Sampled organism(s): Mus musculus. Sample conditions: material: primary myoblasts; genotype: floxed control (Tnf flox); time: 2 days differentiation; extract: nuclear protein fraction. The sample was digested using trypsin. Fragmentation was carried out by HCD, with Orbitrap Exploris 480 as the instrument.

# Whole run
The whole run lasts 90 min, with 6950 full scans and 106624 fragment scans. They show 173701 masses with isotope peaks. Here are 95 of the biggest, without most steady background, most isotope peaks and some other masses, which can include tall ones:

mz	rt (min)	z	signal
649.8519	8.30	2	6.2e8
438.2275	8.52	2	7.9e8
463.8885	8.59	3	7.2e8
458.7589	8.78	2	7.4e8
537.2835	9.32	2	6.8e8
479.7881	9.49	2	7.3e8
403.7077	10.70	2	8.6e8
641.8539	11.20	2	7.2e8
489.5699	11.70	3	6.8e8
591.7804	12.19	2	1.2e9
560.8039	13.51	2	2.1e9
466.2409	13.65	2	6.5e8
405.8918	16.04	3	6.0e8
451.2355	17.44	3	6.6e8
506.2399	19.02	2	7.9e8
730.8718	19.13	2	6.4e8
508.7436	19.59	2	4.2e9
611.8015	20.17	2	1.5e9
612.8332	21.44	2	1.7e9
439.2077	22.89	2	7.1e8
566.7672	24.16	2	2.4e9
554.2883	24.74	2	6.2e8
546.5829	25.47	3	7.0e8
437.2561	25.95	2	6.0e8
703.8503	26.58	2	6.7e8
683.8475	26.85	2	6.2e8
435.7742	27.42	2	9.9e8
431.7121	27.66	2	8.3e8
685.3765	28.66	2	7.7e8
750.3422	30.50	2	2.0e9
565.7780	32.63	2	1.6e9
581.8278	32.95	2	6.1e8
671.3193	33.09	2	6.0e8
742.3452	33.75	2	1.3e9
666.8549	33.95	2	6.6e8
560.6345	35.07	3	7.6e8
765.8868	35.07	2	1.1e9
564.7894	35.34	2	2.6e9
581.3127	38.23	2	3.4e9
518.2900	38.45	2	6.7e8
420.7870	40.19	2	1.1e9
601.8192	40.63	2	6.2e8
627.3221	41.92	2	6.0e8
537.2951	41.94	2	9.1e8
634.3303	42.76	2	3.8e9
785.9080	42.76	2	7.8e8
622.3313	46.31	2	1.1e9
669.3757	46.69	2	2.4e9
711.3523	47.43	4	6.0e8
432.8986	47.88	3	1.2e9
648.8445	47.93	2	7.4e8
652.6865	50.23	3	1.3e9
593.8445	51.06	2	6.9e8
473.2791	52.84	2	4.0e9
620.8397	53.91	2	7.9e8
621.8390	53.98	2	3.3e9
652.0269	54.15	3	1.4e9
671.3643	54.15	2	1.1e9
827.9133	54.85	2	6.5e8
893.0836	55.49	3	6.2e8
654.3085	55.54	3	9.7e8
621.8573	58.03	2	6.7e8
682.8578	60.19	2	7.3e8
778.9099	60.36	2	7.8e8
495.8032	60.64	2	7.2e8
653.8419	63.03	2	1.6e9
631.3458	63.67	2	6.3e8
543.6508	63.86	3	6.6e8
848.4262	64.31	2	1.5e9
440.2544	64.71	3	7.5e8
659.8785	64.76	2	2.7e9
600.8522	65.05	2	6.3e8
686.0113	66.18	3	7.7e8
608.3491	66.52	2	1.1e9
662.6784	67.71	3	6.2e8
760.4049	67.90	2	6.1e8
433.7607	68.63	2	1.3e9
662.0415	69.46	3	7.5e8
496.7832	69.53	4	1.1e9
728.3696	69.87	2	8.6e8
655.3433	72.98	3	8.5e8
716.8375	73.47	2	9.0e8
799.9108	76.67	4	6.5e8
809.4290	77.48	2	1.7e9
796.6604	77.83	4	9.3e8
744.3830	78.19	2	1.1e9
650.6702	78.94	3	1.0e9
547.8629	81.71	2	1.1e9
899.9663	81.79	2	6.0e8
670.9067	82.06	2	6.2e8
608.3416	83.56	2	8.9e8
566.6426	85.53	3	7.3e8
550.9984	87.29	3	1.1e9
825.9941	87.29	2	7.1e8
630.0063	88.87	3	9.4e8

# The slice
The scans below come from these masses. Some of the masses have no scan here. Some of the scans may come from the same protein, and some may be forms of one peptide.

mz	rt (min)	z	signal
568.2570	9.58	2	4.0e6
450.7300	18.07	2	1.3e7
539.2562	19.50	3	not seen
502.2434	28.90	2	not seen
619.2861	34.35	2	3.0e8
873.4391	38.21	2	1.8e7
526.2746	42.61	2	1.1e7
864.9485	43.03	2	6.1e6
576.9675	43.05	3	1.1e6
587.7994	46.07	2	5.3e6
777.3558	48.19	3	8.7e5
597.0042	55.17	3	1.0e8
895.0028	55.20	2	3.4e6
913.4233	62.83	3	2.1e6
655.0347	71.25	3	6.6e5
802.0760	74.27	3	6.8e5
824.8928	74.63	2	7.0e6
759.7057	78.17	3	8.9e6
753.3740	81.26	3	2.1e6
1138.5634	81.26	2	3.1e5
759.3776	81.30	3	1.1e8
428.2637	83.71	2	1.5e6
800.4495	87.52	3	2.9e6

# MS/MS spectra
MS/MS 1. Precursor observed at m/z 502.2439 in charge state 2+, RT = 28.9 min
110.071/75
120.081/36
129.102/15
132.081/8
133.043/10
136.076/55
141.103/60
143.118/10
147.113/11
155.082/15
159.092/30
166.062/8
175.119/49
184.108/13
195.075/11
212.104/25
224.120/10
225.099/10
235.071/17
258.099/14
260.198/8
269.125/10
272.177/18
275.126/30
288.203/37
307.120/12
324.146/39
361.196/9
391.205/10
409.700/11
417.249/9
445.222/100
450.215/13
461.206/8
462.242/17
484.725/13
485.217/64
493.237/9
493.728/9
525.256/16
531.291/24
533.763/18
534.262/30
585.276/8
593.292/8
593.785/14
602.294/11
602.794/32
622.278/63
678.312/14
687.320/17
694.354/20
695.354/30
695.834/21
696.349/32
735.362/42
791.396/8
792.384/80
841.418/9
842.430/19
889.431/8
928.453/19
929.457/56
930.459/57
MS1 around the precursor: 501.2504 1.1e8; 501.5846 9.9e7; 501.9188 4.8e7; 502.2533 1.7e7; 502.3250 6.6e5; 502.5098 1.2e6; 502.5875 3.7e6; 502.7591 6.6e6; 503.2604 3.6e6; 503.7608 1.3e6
Ranked matches:
  NPGLC(+57.02)TWR (prob. 99%)
Fragment ions: {"445.222": "y7 2+", "792.384": "y6", "622.278": "y4", "175.119": "y1", "735.362": "y5", "159.092": "imm(W)", "212.104": "b2", "462.242": "y3", "184.108": "a2", "195.075": "b2-NH3", "133.043": "imm(C(cam))", "269.125": "b3", "493.728": "parent-NH3 2+", "361.196": "y2", "493.237": "parent-H2O 2+", "889.431": "y7"}
Apparently also in the isolation window: IWHHSFYNELR [z=3] - y2 288.203, y3 417.249, y4 531.291, y5 694.354, y6 841.418, y7 928.453

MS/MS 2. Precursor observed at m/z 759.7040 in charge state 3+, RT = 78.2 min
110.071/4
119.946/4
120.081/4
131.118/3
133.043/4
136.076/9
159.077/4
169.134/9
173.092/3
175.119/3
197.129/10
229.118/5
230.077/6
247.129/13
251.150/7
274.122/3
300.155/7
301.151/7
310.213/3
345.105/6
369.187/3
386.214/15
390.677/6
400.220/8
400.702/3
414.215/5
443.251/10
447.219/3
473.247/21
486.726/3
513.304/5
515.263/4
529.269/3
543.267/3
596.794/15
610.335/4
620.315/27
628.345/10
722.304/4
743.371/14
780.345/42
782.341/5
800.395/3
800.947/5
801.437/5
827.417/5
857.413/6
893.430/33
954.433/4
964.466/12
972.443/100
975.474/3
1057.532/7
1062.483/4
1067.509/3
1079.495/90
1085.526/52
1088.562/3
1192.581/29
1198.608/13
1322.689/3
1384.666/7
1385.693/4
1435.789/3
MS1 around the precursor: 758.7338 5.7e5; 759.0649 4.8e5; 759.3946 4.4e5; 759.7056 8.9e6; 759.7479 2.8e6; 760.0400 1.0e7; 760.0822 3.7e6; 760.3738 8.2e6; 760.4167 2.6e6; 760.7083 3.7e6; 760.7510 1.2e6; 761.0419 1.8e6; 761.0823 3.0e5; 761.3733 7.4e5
Ranked matches:
  HLYTLDGGDIIN(+0.98)ALC(+57.02)FSPNR (prob. 99%)
Fragment ions: {"972.443": "b9", "1079.495": "y9", "1085.526": "b10", "780.345": "y6", "893.430": "y7", "1192.581": "y10", "620.315": "y5", "473.247": "y4", "386.214": "y3", "596.794": "y10 2+", "743.371": "b6", "1198.608": "b11", "964.466": "y8", "628.345": "b5", "136.076": "imm(Y)", "1057.532": "a10", "251.150": "b2", "300.155": "internal IN(+0.98)A", "1384.666": "b13", "345.105": "internal DGGD", "390.677": "y6 2+", "230.077": "internal DGG", "857.413": "b8", "229.118": "internal LD", "414.215": "b3", "954.433": "b9-H2O", "515.263": "b4", "133.043": "imm(C(cam))", "110.071": "imm(H)", "120.081": "imm(F)", "610.335": "b5-H2O", "543.267": "b10 2+", "1067.509": "b10-H2O", "274.122": "internal LC(+57.02)", "800.395": "b7", "447.219": "y7 2+", "486.726": "b9 2+", "400.702": "b7 2+", "175.119": "y1", "369.187": "y3-NH3"}

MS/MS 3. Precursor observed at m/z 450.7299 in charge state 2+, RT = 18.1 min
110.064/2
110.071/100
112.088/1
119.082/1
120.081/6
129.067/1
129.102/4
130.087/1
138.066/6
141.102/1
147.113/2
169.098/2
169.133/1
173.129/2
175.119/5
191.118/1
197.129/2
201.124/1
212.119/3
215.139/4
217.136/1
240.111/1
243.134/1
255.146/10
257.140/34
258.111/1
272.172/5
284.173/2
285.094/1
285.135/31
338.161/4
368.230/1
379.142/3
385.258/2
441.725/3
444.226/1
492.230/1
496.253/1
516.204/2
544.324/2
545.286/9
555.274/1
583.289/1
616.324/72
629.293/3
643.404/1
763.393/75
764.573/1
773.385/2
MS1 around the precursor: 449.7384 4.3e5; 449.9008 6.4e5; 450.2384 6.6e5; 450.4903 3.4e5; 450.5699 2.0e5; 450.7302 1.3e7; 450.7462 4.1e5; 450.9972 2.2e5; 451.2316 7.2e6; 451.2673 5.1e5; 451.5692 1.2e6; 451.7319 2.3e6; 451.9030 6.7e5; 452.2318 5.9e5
Ranked matches:
  HFAC(+57.02)LPR (prob. 99%)
Fragment ions: {"110.071": "imm(H)", "763.393": "y6", "616.324": "y5", "257.140": "a2", "285.135": "b2", "255.146": "y2-NH3", "545.286": "y4", "120.081": "imm(F)", "175.119": "y1", "272.172": "y2", "338.161": "b3-H2O", "441.725": "parent-H2O 2+", "629.293": "b5", "379.142": "internal FAC(+57.02)", "385.258": "y3", "516.204": "b4", "368.230": "y3-NH3", "112.088": "imm(R-NH3)", "492.230": "internal FAC(+57.02)L"}

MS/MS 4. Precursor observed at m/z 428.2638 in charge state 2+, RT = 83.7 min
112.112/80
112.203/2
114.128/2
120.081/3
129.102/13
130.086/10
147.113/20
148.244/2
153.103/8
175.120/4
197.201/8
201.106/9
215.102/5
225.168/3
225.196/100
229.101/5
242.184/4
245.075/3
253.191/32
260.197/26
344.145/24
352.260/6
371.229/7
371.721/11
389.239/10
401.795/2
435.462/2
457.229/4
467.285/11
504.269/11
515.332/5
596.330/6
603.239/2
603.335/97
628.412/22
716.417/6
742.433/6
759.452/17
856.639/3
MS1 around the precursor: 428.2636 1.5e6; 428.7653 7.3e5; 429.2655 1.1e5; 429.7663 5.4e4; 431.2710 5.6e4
Ranked matches:
  (+26.02)-IIVDELK (prob. 80%)
Fragment ions: {"225.196": "a2", "603.335": "y5", "112.112": "a1", "253.191": "b2", "260.197": "y2", "344.145": "internal VDE", "147.113": "y1", "129.102": "y1-H2O", "467.285": "b4", "504.269": "y4", "389.239": "y3", "130.086": "y1-NH3", "371.229": "y3-H2O", "596.330": "b5", "716.417": "y6", "352.260": "b3", "215.102": "internal VD", "457.229": "internal IVDE", "242.184": "y2-H2O", "245.075": "internal DE"}

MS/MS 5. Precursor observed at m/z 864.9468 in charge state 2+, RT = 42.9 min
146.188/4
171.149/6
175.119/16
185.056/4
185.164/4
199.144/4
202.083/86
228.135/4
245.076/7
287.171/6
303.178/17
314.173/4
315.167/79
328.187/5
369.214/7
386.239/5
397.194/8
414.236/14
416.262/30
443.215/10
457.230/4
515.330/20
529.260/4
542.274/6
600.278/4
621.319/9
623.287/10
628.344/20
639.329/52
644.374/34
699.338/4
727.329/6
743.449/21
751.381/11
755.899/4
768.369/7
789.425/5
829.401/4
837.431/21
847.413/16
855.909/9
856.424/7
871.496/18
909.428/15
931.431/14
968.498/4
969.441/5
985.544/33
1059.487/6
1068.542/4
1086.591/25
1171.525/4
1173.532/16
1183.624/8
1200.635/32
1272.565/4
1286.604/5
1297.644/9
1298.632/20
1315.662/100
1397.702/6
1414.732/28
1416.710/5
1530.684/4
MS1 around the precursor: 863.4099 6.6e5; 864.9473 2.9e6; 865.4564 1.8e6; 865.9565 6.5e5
Ranked matches:
  SNLVDNTNQVEVLQR (prob. 99%)
Fragment ions: {"1315.662": "y11", "202.083": "b2", "315.167": "b3", "644.374": "y5", "985.544": "y8", "1200.635": "y10", "416.262": "y3", "1414.732": "y12", "1086.591": "y9", "743.449": "y6", "1298.632": "y11-NH3", "515.330": "y4", "871.496": "y7", "303.178": "y2", "175.119": "y1", "414.236": "b4", "1297.644": "y11-H2O", "727.329": "b7-NH3", "1397.702": "y12-NH3", "287.171": "a3", "328.187": "internal LVD", "386.239": "a4", "529.260": "b5", "755.899": "y13-NH3 2+", "185.056": "b2-NH3", "228.135": "internal NL"}

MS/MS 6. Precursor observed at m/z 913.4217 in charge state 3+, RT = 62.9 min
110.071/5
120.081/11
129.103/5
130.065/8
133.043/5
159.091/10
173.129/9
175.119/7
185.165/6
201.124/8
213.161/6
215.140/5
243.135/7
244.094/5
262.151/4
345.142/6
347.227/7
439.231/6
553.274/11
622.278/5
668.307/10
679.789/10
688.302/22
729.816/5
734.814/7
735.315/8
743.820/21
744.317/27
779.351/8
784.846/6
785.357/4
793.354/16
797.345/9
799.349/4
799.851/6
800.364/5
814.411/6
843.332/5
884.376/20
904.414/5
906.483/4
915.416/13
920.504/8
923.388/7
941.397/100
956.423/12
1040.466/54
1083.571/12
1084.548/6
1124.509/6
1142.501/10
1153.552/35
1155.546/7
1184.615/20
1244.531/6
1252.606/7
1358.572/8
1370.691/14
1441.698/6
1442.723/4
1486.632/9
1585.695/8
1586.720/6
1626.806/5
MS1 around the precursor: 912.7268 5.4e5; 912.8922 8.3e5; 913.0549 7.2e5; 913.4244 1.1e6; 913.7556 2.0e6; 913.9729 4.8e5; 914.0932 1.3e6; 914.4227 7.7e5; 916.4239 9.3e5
Ranked matches:
  LESDTHC(+57.02)LWTDQVLVGSEDYQSR (prob. 99%)
Fragment ions: {"941.397": "y8", "1040.466": "y9", "1153.552": "y10", "744.317": "b12 2+ 13C", "743.820": "b12 2+", "884.376": "y7", "793.354": "b13 2+", "956.423": "b8", "553.274": "y4", "679.789": "b11 2+", "1142.501": "b9", "668.307": "y5", "159.091": "imm(W)", "1486.632": "b12", "797.345": "y6", "1358.572": "b11", "1585.695": "b13", "735.315": "b12-H2O 2+ 13C", "923.388": "y8-H2O", "734.814": "b12-H2O 2+", "243.135": "b2", "175.119": "y1", "345.142": "internal TDQ", "185.165": "internal VL-CO", "213.161": "internal VL", "784.846": "b13-NH3 2+", "215.140": "a2", "843.332": "b7", "622.278": "b10 2+", "244.094": "internal DQ", "133.043": "imm(C(cam))", "110.071": "imm(H)", "262.151": "y2"}

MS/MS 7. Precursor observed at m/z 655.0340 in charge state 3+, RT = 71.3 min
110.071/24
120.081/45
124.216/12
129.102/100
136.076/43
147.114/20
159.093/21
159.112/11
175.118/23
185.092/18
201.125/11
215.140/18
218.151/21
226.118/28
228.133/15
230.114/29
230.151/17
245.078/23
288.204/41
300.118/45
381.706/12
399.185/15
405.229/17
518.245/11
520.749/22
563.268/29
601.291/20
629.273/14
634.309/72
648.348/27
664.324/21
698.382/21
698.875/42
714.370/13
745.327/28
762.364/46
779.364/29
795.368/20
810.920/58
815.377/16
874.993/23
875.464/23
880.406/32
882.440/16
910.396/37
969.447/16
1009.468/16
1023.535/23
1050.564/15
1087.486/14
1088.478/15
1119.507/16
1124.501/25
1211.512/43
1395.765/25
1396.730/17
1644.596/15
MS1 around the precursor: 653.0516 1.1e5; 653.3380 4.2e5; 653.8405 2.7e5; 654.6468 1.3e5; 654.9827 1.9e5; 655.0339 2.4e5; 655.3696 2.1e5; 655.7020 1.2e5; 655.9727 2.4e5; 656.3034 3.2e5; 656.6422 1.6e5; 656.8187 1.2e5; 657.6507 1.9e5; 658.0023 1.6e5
Ranked matches:
  LTKPQPFKDFLC(+57.02)ISLR (prob. 90%)
Fragment ions: {"810.920": "y13 2+", "120.081": "imm(F)", "288.204": "y2", "648.348": "y5", "1395.765": "y11", "175.118": "y1", "874.993": "y14 2+", "1023.535": "y8", "698.382": "y11 2+", "215.140": "b2"}
Apparently also in the isolation window: TQLEELEDELQATEDAK [z=3] - y1 147.114, y2 218.151, b2 230.114, y5 563.268, b5 601.291, y6 634.309, b6 714.370, y7 762.364, b9 1087.486

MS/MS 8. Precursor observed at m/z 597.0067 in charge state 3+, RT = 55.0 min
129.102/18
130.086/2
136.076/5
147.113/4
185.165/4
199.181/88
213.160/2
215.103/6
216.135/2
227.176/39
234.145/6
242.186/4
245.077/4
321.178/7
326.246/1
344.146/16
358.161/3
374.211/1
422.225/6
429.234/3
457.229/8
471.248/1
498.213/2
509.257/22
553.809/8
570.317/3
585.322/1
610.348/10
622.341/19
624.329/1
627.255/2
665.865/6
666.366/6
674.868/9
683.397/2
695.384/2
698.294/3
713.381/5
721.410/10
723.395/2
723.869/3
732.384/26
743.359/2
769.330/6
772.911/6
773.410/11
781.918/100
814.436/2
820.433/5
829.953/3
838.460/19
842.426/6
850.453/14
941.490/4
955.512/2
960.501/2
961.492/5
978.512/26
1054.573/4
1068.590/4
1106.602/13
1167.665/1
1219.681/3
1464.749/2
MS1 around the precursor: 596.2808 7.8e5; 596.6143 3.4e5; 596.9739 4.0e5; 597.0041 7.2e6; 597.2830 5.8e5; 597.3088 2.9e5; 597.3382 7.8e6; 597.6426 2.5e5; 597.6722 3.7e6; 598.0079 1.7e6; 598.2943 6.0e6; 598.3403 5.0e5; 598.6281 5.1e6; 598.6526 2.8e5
Ranked matches:
  IIVDELKQEVISTSSK (prob. 99%)
Fragment ions: {"781.918": "y14 2+", "199.181": "a2", "227.176": "b2", "732.384": "y13 2+", "978.512": "y9", "509.257": "y5", "838.460": "y15 2+", "622.341": "y6", "129.102": "y1-H2O", "344.146": "internal VDE", "850.453": "y8", "1106.602": "y10", "773.410": "y14-NH3 2+", "721.410": "y7", "610.348": "y11 2+", "674.868": "y12 2+", "553.809": "y10 2+", "457.229": "internal IVDE", "321.178": "y3", "666.366": "y12-H2O 2+ 13C", "422.225": "y4", "772.911": "y14-H2O 2+", "665.865": "y12-H2O 2+", "215.103": "internal VD", "234.145": "y2", "961.492": "y9-NH3", "147.113": "y1", "242.186": "internal LK", "245.077": "internal DE", "185.165": "internal IV-CO", "1068.590": "b9", "358.161": "internal DEL", "723.869": "y13-NH3 2+", "1219.681": "y11", "429.234": "internal EVIS", "570.317": "b5", "829.953": "y15-NH3 2+", "960.501": "y9-H2O", "130.086": "y1-NH3", "213.160": "internal IV", "216.135": "y2-H2O", "683.397": "b6", "1167.665": "b10", "326.246": "b3"}

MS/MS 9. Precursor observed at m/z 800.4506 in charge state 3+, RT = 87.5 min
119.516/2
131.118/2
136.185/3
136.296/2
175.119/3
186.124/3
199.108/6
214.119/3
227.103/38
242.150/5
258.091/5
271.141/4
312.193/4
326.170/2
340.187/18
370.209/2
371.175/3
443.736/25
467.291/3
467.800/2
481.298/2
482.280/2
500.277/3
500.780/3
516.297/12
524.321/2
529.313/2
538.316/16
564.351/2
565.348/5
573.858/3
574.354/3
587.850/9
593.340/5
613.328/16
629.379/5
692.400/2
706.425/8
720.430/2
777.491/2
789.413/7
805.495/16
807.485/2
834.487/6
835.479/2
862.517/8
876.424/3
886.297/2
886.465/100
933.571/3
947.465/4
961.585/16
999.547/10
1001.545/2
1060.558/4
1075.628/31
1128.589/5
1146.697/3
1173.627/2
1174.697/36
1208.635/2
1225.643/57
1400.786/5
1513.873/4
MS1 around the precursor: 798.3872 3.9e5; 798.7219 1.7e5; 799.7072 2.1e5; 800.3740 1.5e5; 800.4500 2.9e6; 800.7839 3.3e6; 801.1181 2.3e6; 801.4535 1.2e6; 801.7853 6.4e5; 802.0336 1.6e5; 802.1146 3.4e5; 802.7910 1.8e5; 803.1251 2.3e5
Ranked matches:
  IQTLHLVGVNVPEIPC(+57.02)IPMLR (prob. 99%)
Fragment ions: {"886.465": "y7", "1225.643": "y10", "227.103": "internal PE", "1174.697": "b11", "1075.628": "b10", "443.736": "y7 2+", "340.187": "internal PEI", "538.316": "b10 2+", "961.585": "b9", "805.495": "b7", "613.328": "y10 2+", "516.297": "y4", "999.547": "y8", "587.850": "b11 2+", "706.425": "b6", "862.517": "b8", "789.413": "y6", "199.108": "internal PE-CO", "258.091": "internal PC(+57.02)", "242.150": "b2", "1128.589": "y9", "629.379": "y5", "565.348": "a5", "593.340": "b5", "1400.786": "b13", "1513.873": "b14", "271.141": "internal GVN", "500.780": "y8 2+ 13C", "500.277": "y8 2+", "175.119": "y1", "214.119": "internal VN", "371.175": "internal IPC(+57.02)", "1146.697": "a11", "186.124": "internal VN-CO", "370.209": "internal VGVN", "529.313": "b10-H2O 2+", "481.298": "b9 2+", "326.170": "b3-NH3"}

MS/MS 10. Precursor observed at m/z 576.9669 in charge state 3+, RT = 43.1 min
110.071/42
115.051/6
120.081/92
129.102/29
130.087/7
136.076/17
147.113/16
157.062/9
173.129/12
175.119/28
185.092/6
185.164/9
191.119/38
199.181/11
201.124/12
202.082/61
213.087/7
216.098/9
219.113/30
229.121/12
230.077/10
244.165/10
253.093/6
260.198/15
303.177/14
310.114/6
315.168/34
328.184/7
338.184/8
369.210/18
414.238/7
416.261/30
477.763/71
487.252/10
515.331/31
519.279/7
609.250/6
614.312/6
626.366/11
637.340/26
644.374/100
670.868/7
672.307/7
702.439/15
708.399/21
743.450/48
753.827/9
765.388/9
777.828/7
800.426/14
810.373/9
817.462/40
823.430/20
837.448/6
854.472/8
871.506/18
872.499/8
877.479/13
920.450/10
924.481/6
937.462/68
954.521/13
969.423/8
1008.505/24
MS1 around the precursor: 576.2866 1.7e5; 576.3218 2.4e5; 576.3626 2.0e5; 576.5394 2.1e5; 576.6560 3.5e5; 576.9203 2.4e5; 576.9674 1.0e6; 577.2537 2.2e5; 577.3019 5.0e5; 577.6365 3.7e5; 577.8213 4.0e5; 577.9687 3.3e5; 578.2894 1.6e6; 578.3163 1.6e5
Same neutral mass as scan 5, at another charge and at about the same time. Shared peaks include that scan's b4, y1, y2, y3, y4, y5, y6 and y7.
Ranked matches:
  SNLVDNTNQVEVLQR (prob. 99%)
Fragment ions: {"644.374": "y5", "202.082": "b2", "743.450": "y6", "315.168": "b3", "515.331": "y4", "416.261": "y3", "175.119": "y1", "871.506": "y7", "303.177": "y2", "626.366": "y5-H2O", "854.472": "y7-NH3", "969.423": "b9-NH3", "414.238": "b4"}
Apparently also in the isolation window: SLHDAIMIVR [z=2] - b2 201.124, b3 338.184, y6 702.439, y7 817.462, y8 954.521

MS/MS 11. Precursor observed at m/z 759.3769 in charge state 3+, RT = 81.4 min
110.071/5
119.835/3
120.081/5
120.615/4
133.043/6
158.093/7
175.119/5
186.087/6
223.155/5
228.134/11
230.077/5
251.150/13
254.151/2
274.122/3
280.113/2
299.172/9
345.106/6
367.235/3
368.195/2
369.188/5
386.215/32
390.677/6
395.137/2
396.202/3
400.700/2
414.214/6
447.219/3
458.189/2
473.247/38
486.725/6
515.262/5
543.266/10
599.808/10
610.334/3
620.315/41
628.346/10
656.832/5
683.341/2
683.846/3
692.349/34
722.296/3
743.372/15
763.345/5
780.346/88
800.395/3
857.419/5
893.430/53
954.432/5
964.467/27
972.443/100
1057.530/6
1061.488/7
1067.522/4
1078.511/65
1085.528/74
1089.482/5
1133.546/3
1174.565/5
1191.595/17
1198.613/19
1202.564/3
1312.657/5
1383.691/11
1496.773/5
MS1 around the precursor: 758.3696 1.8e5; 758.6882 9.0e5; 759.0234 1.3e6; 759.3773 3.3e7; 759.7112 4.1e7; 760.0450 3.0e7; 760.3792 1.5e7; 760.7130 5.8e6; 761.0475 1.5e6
Against scan 2, this peptide measures about 0.98 Da lighter. The peaks in common include scan 2's y3, y4, y5, y6, y6 2+, y7, y7 2+ and y8. Shifted by that mass: that scan's b13 to 1383.691, y9 to 1078.511, y10 to 1191.595.
Ranked matches:
  HLYTLDGGDIINALC(+57.02)FSPNR (prob. 99%)
Fragment ions: {"972.443": "b9", "780.346": "y6", "1085.528": "b10", "1078.511": "y9", "893.430": "y7", "620.315": "y5", "473.247": "y4", "692.349": "b13 2+", "386.215": "y3", "964.467": "y8", "1198.613": "b11", "1191.595": "y10", "743.372": "b6", "251.150": "b2", "228.134": "internal IN", "1383.691": "b13", "628.346": "b5", "543.266": "b10 2+", "599.808": "b11 2+", "299.172": "internal INA", "1061.488": "y9-NH3", "158.093": "y1-NH3", "345.106": "internal DGGD", "390.677": "y6 2+", "414.214": "b3", "133.043": "imm(C(cam))", "486.725": "b9 2+", "1057.530": "a10", "186.087": "internal NA", "175.119": "y1", "1312.657": "b12", "223.155": "a2", "230.077": "internal DGG", "1174.565": "y10-NH3", "369.188": "y3-NH3", "110.071": "imm(H)", "656.832": "b12 2+", "857.419": "b8", "515.262": "b4", "954.432": "b9-H2O", "1496.773": "b14", "120.081": "imm(F)", "1067.522": "b10-H2O", "610.334": "b5-H2O", "447.219": "y7 2+", "800.395": "b7", "274.122": "internal LC(+57.02)", "683.846": "b13-H2O 2+ 13C", "396.202": "b3-H2O", "395.137": "internal C(+57.02)FS", "400.700": "b7 2+", "683.341": "b13-H2O 2+"}

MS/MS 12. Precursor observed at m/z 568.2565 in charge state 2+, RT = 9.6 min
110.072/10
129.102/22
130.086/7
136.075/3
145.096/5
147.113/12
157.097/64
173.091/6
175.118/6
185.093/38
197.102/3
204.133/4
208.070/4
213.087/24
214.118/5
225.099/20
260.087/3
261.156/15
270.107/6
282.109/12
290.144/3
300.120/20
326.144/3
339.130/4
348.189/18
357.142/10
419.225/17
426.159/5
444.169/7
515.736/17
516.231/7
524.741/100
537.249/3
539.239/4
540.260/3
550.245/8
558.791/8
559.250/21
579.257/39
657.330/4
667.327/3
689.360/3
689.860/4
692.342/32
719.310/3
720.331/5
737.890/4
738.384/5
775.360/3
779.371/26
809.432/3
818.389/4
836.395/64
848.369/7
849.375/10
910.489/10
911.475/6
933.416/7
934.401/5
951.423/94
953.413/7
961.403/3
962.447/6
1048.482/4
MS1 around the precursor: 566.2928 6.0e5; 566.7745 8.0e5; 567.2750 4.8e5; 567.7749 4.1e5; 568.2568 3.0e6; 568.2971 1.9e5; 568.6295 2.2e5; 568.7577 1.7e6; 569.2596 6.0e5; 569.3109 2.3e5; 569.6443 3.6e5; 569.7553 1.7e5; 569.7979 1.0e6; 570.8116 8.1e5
Ranked matches:
  SPDGSLC(+57.02)ASGGK (prob. 99%)
Fragment ions: {"524.741": "y11 2+", "951.423": "y10", "836.395": "y9", "157.097": "a2", "579.257": "y6", "185.093": "b2", "692.342": "y7", "779.371": "y8", "213.087": "internal PD", "129.102": "y1-H2O", "559.250": "parent-H2O 2+", "300.120": "b3", "348.189": "y4", "419.225": "y5", "515.736": "y11-H2O 2+", "261.156": "y3", "282.109": "b3-H2O", "147.113": "y1", "357.142": "b4", "933.416": "y10-H2O", "516.231": "y11-NH3 2+", "444.169": "b5", "130.086": "y1-NH3", "270.107": "internal PDG", "426.159": "b5-H2O", "934.401": "y10-NH3", "204.133": "y2", "339.130": "b4-H2O", "818.389": "y9-H2O", "1048.482": "y11", "260.087": "internal DGS"}

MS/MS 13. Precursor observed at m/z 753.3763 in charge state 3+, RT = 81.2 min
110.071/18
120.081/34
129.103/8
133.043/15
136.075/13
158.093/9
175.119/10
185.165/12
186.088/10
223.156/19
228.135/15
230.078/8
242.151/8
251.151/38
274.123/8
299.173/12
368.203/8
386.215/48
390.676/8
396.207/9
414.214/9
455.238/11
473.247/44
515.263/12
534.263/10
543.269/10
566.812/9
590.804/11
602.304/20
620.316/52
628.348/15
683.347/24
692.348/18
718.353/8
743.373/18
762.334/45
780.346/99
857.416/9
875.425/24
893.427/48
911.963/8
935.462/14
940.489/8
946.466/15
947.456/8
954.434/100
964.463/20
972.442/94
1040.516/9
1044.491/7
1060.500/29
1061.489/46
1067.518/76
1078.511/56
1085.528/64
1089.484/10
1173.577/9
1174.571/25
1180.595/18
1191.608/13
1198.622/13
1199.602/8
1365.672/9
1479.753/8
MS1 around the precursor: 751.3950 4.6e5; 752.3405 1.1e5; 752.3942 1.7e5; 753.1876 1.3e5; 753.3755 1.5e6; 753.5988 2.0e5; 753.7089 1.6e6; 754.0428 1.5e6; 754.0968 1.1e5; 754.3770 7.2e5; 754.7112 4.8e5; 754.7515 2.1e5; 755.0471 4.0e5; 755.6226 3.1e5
Ranked matches: not identified

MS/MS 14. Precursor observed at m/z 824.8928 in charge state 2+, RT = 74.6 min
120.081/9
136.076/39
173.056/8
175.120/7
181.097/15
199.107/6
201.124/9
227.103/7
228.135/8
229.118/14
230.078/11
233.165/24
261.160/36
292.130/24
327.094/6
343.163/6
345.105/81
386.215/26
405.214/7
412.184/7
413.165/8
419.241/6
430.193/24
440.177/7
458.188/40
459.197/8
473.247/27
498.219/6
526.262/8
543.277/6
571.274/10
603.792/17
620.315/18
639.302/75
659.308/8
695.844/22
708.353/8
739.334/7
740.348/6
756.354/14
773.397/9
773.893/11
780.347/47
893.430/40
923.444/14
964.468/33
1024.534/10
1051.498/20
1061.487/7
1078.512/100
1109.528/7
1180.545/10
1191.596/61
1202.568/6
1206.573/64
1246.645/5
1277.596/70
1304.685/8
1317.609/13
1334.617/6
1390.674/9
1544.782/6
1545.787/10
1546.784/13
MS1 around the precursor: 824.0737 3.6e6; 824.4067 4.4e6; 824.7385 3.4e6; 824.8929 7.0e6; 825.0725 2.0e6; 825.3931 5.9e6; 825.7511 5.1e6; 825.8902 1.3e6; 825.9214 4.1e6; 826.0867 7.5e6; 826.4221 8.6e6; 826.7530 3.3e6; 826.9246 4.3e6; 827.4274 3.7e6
Relative to scan 11, this peptide measures about 627.34 Da lighter. The peaks in common include that scan's y3, y4, y5, y6, y7, y8, y9 and y10. Shifted by that mass: scan 11's b7 to 173.056 (b2 here), b8 to 230.078 (b3 here), b9 to 345.105 (b4 here), b10 to 458.188 (b5 here), b11 to 571.274 (b6 here).
Ranked matches:
  DGGDIINALC(+57.02)FSPNR (prob. 99%)
Fragment ions: {"1078.512": "y9", "345.105": "b4", "1191.596": "y10", "780.347": "y6", "458.188": "b5", "893.430": "y7", "964.468": "y8", "473.247": "y4", "386.215": "y3", "430.193": "a5", "620.315": "y5", "229.118": "internal DI", "756.354": "b8", "230.078": "b3", "571.274": "b6", "120.081": "imm(F)", "201.124": "internal DI-CO", "173.056": "b2", "1304.685": "y11", "228.135": "internal IN", "440.177": "b5-H2O", "175.120": "y1", "739.334": "b8-NH3", "1061.487": "y9-NH3", "343.163": "internal GGDI", "327.094": "b4-H2O", "543.277": "a6"}

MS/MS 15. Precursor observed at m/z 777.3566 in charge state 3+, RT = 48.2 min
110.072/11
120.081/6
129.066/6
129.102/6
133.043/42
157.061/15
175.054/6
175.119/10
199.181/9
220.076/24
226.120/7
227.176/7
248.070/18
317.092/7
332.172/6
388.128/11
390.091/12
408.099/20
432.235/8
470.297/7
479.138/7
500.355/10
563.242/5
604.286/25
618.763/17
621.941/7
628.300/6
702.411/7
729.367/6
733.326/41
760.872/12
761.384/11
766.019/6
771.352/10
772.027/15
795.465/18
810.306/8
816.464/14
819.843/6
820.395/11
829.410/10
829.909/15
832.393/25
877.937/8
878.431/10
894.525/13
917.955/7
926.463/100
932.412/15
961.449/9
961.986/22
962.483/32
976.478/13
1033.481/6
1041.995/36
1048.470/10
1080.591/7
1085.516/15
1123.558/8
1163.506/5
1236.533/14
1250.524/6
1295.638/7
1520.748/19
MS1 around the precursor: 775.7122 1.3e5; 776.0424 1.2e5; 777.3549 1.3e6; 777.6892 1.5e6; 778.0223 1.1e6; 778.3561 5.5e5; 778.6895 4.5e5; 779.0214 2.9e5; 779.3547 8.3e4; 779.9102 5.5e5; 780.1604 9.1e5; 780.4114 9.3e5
Ranked matches:
  C(+57.02)SC(+57.02)APPHPQTAFC(+57.02)NSDLVIR (prob. 99%)
Fragment ions: {"926.463": "y16 2+", "133.043": "a1", "1041.995": "y18 2+", "962.483": "y17 2+ 13C", "220.076": "a2", "961.986": "y17 2+", "408.099": "b3", "1520.748": "y13", "248.070": "b2", "829.909": "y14 2+ 13C", "1085.516": "y19 2+", "816.464": "y7", "976.478": "y8", "760.872": "y13 2+", "390.091": "b3-H2O", "110.072": "imm(H)", "820.395": "y14-H2O 2+", "500.355": "y4", "771.352": "parent-H2O 3+", "829.410": "y14 2+", "175.119": "y1", "878.431": "y15 2+ 13C", "1123.558": "y9", "810.306": "b7", "877.937": "y15 2+", "917.955": "y16-NH3 2+", "702.411": "y6", "479.138": "b4", "1295.638": "y11", "226.120": "internal PQ", "1033.481": "y18-NH3 2+", "120.081": "imm(F)", "332.172": "internal PPH"}

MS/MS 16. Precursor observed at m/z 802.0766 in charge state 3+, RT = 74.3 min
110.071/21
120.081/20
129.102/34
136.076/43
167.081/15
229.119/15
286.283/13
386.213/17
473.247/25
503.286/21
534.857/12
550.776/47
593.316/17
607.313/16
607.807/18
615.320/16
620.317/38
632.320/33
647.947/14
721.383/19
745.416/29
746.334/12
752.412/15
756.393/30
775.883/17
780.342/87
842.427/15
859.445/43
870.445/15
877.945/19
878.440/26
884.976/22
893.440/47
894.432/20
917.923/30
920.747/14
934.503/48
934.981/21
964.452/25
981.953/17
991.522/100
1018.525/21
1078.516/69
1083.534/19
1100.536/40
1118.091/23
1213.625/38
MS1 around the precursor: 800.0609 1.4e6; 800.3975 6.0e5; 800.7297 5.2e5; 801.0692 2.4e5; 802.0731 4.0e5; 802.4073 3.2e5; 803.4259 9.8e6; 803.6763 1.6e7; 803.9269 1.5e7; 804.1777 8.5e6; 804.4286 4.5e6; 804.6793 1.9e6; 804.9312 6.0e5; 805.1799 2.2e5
Relative to scan 11, this peptide measures about 128.10 Da heavier. The peaks in common include that scan's y3, y4, y5, y6, y7, y8 and y9. Shifted by that mass, divided by the ion's charge: scan 11's b9 to 1100.536 (b10 here), b9 2+ to 550.776 (b10 2+ here), b10 to 1213.625 (b11 here), b10 2+ to 607.313 (b11 2+ here), b13 2+ to 756.393 (b14 2+ here).
Ranked matches:
  KHLYTLDGGDIINALC(+57.02)FSPNR (prob. 90%)
Fragment ions: {"780.342": "y6", "1078.516": "y9", "550.776": "b10 2+", "893.440": "y7", "136.076": "imm(Y)", "1100.536": "b10", "620.317": "y5", "1213.625": "b11", "756.393": "b14 2+", "473.247": "y4", "964.452": "y8", "110.071": "imm(H)", "120.081": "imm(F)", "386.213": "y3", "607.313": "b11 2+", "229.119": "internal LD"}

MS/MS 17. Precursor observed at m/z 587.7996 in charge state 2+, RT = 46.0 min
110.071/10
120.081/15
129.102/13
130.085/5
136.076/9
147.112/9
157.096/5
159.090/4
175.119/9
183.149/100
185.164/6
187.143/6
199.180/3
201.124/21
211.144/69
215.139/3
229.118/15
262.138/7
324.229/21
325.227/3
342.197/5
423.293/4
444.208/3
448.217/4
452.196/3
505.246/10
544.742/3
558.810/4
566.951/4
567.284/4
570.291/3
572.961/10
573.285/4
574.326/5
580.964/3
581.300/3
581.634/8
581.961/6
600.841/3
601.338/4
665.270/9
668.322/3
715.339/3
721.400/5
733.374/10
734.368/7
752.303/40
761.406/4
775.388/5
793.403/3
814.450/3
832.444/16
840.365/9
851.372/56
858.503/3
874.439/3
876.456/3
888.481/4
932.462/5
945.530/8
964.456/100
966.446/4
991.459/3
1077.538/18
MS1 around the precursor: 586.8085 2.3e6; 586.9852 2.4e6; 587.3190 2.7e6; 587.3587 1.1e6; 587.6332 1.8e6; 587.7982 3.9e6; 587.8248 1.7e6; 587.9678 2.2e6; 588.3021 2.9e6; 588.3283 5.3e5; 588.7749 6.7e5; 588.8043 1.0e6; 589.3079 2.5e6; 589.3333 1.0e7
Ranked matches:
  PIIVSC(+57.02)GWDK (prob. 99%)
Fragment ions: {"964.456": "y8", "183.149": "a2", "211.144": "b2", "851.372": "y7", "752.303": "y6", "324.229": "b3", "1077.538": "y9", "129.102": "y1-H2O", "505.246": "y4", "665.270": "y5", "147.112": "y1", "262.138": "y2", "130.085": "y1-NH3", "159.090": "imm(W)", "448.217": "y3", "423.293": "b4"}

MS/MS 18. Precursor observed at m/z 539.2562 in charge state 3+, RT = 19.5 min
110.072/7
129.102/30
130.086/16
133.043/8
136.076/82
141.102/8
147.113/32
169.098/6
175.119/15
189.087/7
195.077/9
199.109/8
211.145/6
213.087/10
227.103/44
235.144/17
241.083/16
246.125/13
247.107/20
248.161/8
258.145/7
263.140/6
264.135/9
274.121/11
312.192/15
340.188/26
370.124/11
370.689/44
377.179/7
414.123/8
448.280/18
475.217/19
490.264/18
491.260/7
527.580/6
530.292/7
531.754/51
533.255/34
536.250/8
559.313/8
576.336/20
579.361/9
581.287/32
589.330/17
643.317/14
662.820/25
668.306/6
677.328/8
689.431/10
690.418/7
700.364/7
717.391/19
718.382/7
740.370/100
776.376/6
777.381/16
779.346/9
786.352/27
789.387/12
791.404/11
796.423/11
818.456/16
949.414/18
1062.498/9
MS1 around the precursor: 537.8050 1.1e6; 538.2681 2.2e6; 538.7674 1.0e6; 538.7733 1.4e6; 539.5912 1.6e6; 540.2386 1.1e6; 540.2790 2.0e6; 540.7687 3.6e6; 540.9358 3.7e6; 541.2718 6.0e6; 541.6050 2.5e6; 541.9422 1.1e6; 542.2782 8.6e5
Ranked matches:
  QYYVLC(+57.02)NNREEK (prob. 99%)
Fragment ions: {"136.076": "imm(Y)", "531.754": "y8 2+", "533.255": "parent-H2O 3+", "147.113": "y1", "581.287": "y9 2+", "129.102": "y1-H2O", "662.820": "y10 2+", "475.217": "y7 2+", "949.414": "y7", "130.086": "y1-NH3", "789.387": "y6", "274.121": "b2-H2O", "1062.498": "y8", "264.135": "a2", "536.250": "b4-H2O", "133.043": "imm(C(cam))", "258.145": "y2-H2O"}

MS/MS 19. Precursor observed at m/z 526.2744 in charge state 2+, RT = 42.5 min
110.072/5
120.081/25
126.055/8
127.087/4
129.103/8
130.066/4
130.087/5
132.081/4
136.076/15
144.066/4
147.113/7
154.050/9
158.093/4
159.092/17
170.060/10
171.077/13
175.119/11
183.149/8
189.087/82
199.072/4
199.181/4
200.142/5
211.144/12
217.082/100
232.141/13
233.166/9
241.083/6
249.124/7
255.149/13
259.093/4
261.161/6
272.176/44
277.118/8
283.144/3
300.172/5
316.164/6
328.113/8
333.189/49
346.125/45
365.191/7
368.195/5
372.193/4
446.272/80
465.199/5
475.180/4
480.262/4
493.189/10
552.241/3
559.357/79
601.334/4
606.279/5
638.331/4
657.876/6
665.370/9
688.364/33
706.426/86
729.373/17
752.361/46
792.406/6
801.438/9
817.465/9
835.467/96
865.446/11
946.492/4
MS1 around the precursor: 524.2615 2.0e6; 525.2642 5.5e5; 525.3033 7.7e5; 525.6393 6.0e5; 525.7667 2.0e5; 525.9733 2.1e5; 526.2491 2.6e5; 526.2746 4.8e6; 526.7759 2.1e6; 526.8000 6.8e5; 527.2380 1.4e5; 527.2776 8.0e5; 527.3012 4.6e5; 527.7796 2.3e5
Ranked matches:
  SEEFLITGR (prob. 99%)
Fragment ions: {"217.082": "b2", "835.467": "y7", "706.426": "y6", "189.087": "a2", "446.272": "y4", "559.357": "y5", "333.189": "y3", "346.125": "b3", "120.081": "imm(F)", "232.141": "y2", "175.119": "y1", "493.189": "b4", "817.465": "y7-H2O", "233.166": "internal FL-CO", "277.118": "internal EF", "328.113": "b3-H2O", "249.124": "internal EF-CO", "241.083": "internal EE-H2O", "261.161": "internal FL", "316.164": "y3-NH3", "465.199": "a4", "606.279": "b5", "199.072": "b2-H2O", "158.093": "y1-NH3", "946.492": "y8-H2O", "475.180": "b4-H2O", "259.093": "internal EE"}

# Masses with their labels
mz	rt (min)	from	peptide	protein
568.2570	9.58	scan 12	SPDGSLC(+57.02)ASGGK	Rack1
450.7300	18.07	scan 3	HFAC(+57.02)LPR	Timp1
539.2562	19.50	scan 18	QYYVLC(+57.02)NNREEK	Ddx19a
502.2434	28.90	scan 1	NPGLC(+57.02)TWR	Timp1
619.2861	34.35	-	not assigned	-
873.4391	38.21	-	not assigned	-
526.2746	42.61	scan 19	SEEFLITGR	Timp1
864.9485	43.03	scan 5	SNLVDNTNQVEVLQR	Ddx19a
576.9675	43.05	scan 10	SNLVDNTNQVEVLQR	Ddx19a
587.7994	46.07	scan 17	PIIVSC(+57.02)GWDK	Rack1
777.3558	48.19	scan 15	C(+57.02)SC(+57.02)APPHPQTAFC(+57.02)NSDLVIR	Timp1
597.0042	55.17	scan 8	IIVDELKQEVISTSSK	Rack1
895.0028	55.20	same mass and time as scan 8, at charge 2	IIVDELKQEVISTSSK	Rack1
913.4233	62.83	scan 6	LESDTHC(+57.02)LWTDQVLVGSEDYQSR	Timp1
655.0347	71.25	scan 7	LTKPQPFKDFLC(+57.02)ISLR	Fbxo38
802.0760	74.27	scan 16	KHLYTLDGGDIINALC(+57.02)FSPNR	Rack1
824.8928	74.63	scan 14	DGGDIINALC(+57.02)FSPNR	Rack1
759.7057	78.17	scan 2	HLYTLDGGDIIN(+0.98)ALC(+57.02)FSPNR	Rack1
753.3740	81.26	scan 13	not assigned	-
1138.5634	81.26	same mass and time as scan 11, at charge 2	HLYTLDGGDIINALC(+57.02)FSPNR	Rack1
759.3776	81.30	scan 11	HLYTLDGGDIINALC(+57.02)FSPNR	Rack1
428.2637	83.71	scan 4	(+26.02)-IIVDELK (uncertain)	Rack1 (or a close relative), if the peptide is right
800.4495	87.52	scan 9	IQTLHLVGVNVPEIPC(+57.02)IPMLR	Fbxo38

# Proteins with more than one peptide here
- Scans 1, 3, 6, 15 and 19: 5 peptides of Metalloproteinase inhibitor 1 (Timp1, P12032). These scans cover residues 25-44, 104-112 and 163-200 of its 205 residues.
- Scans 2, 8, 11, 12, 14, 16 and 17: 6 peptides of Small ribosomal subunit protein RACK1 (Rack1, P68040). These scans cover residues 163-172, 201-212, 225-245 and 265-280 of its 317 residues. Scan 4 may belong here too.
- Scans 5, 10 and 18: 2 peptides of ATP-dependent RNA helicase DDX19A (Ddx19a, Q61655). These scans cover residues 67-81 and 308-319 of its 478 residues.
- Scans 7 and 9: 2 peptides of F-box only protein 38 (Fbxo38, Q8BMI0). These scans cover residues 191-211 and 220-235 of its 1194 residues.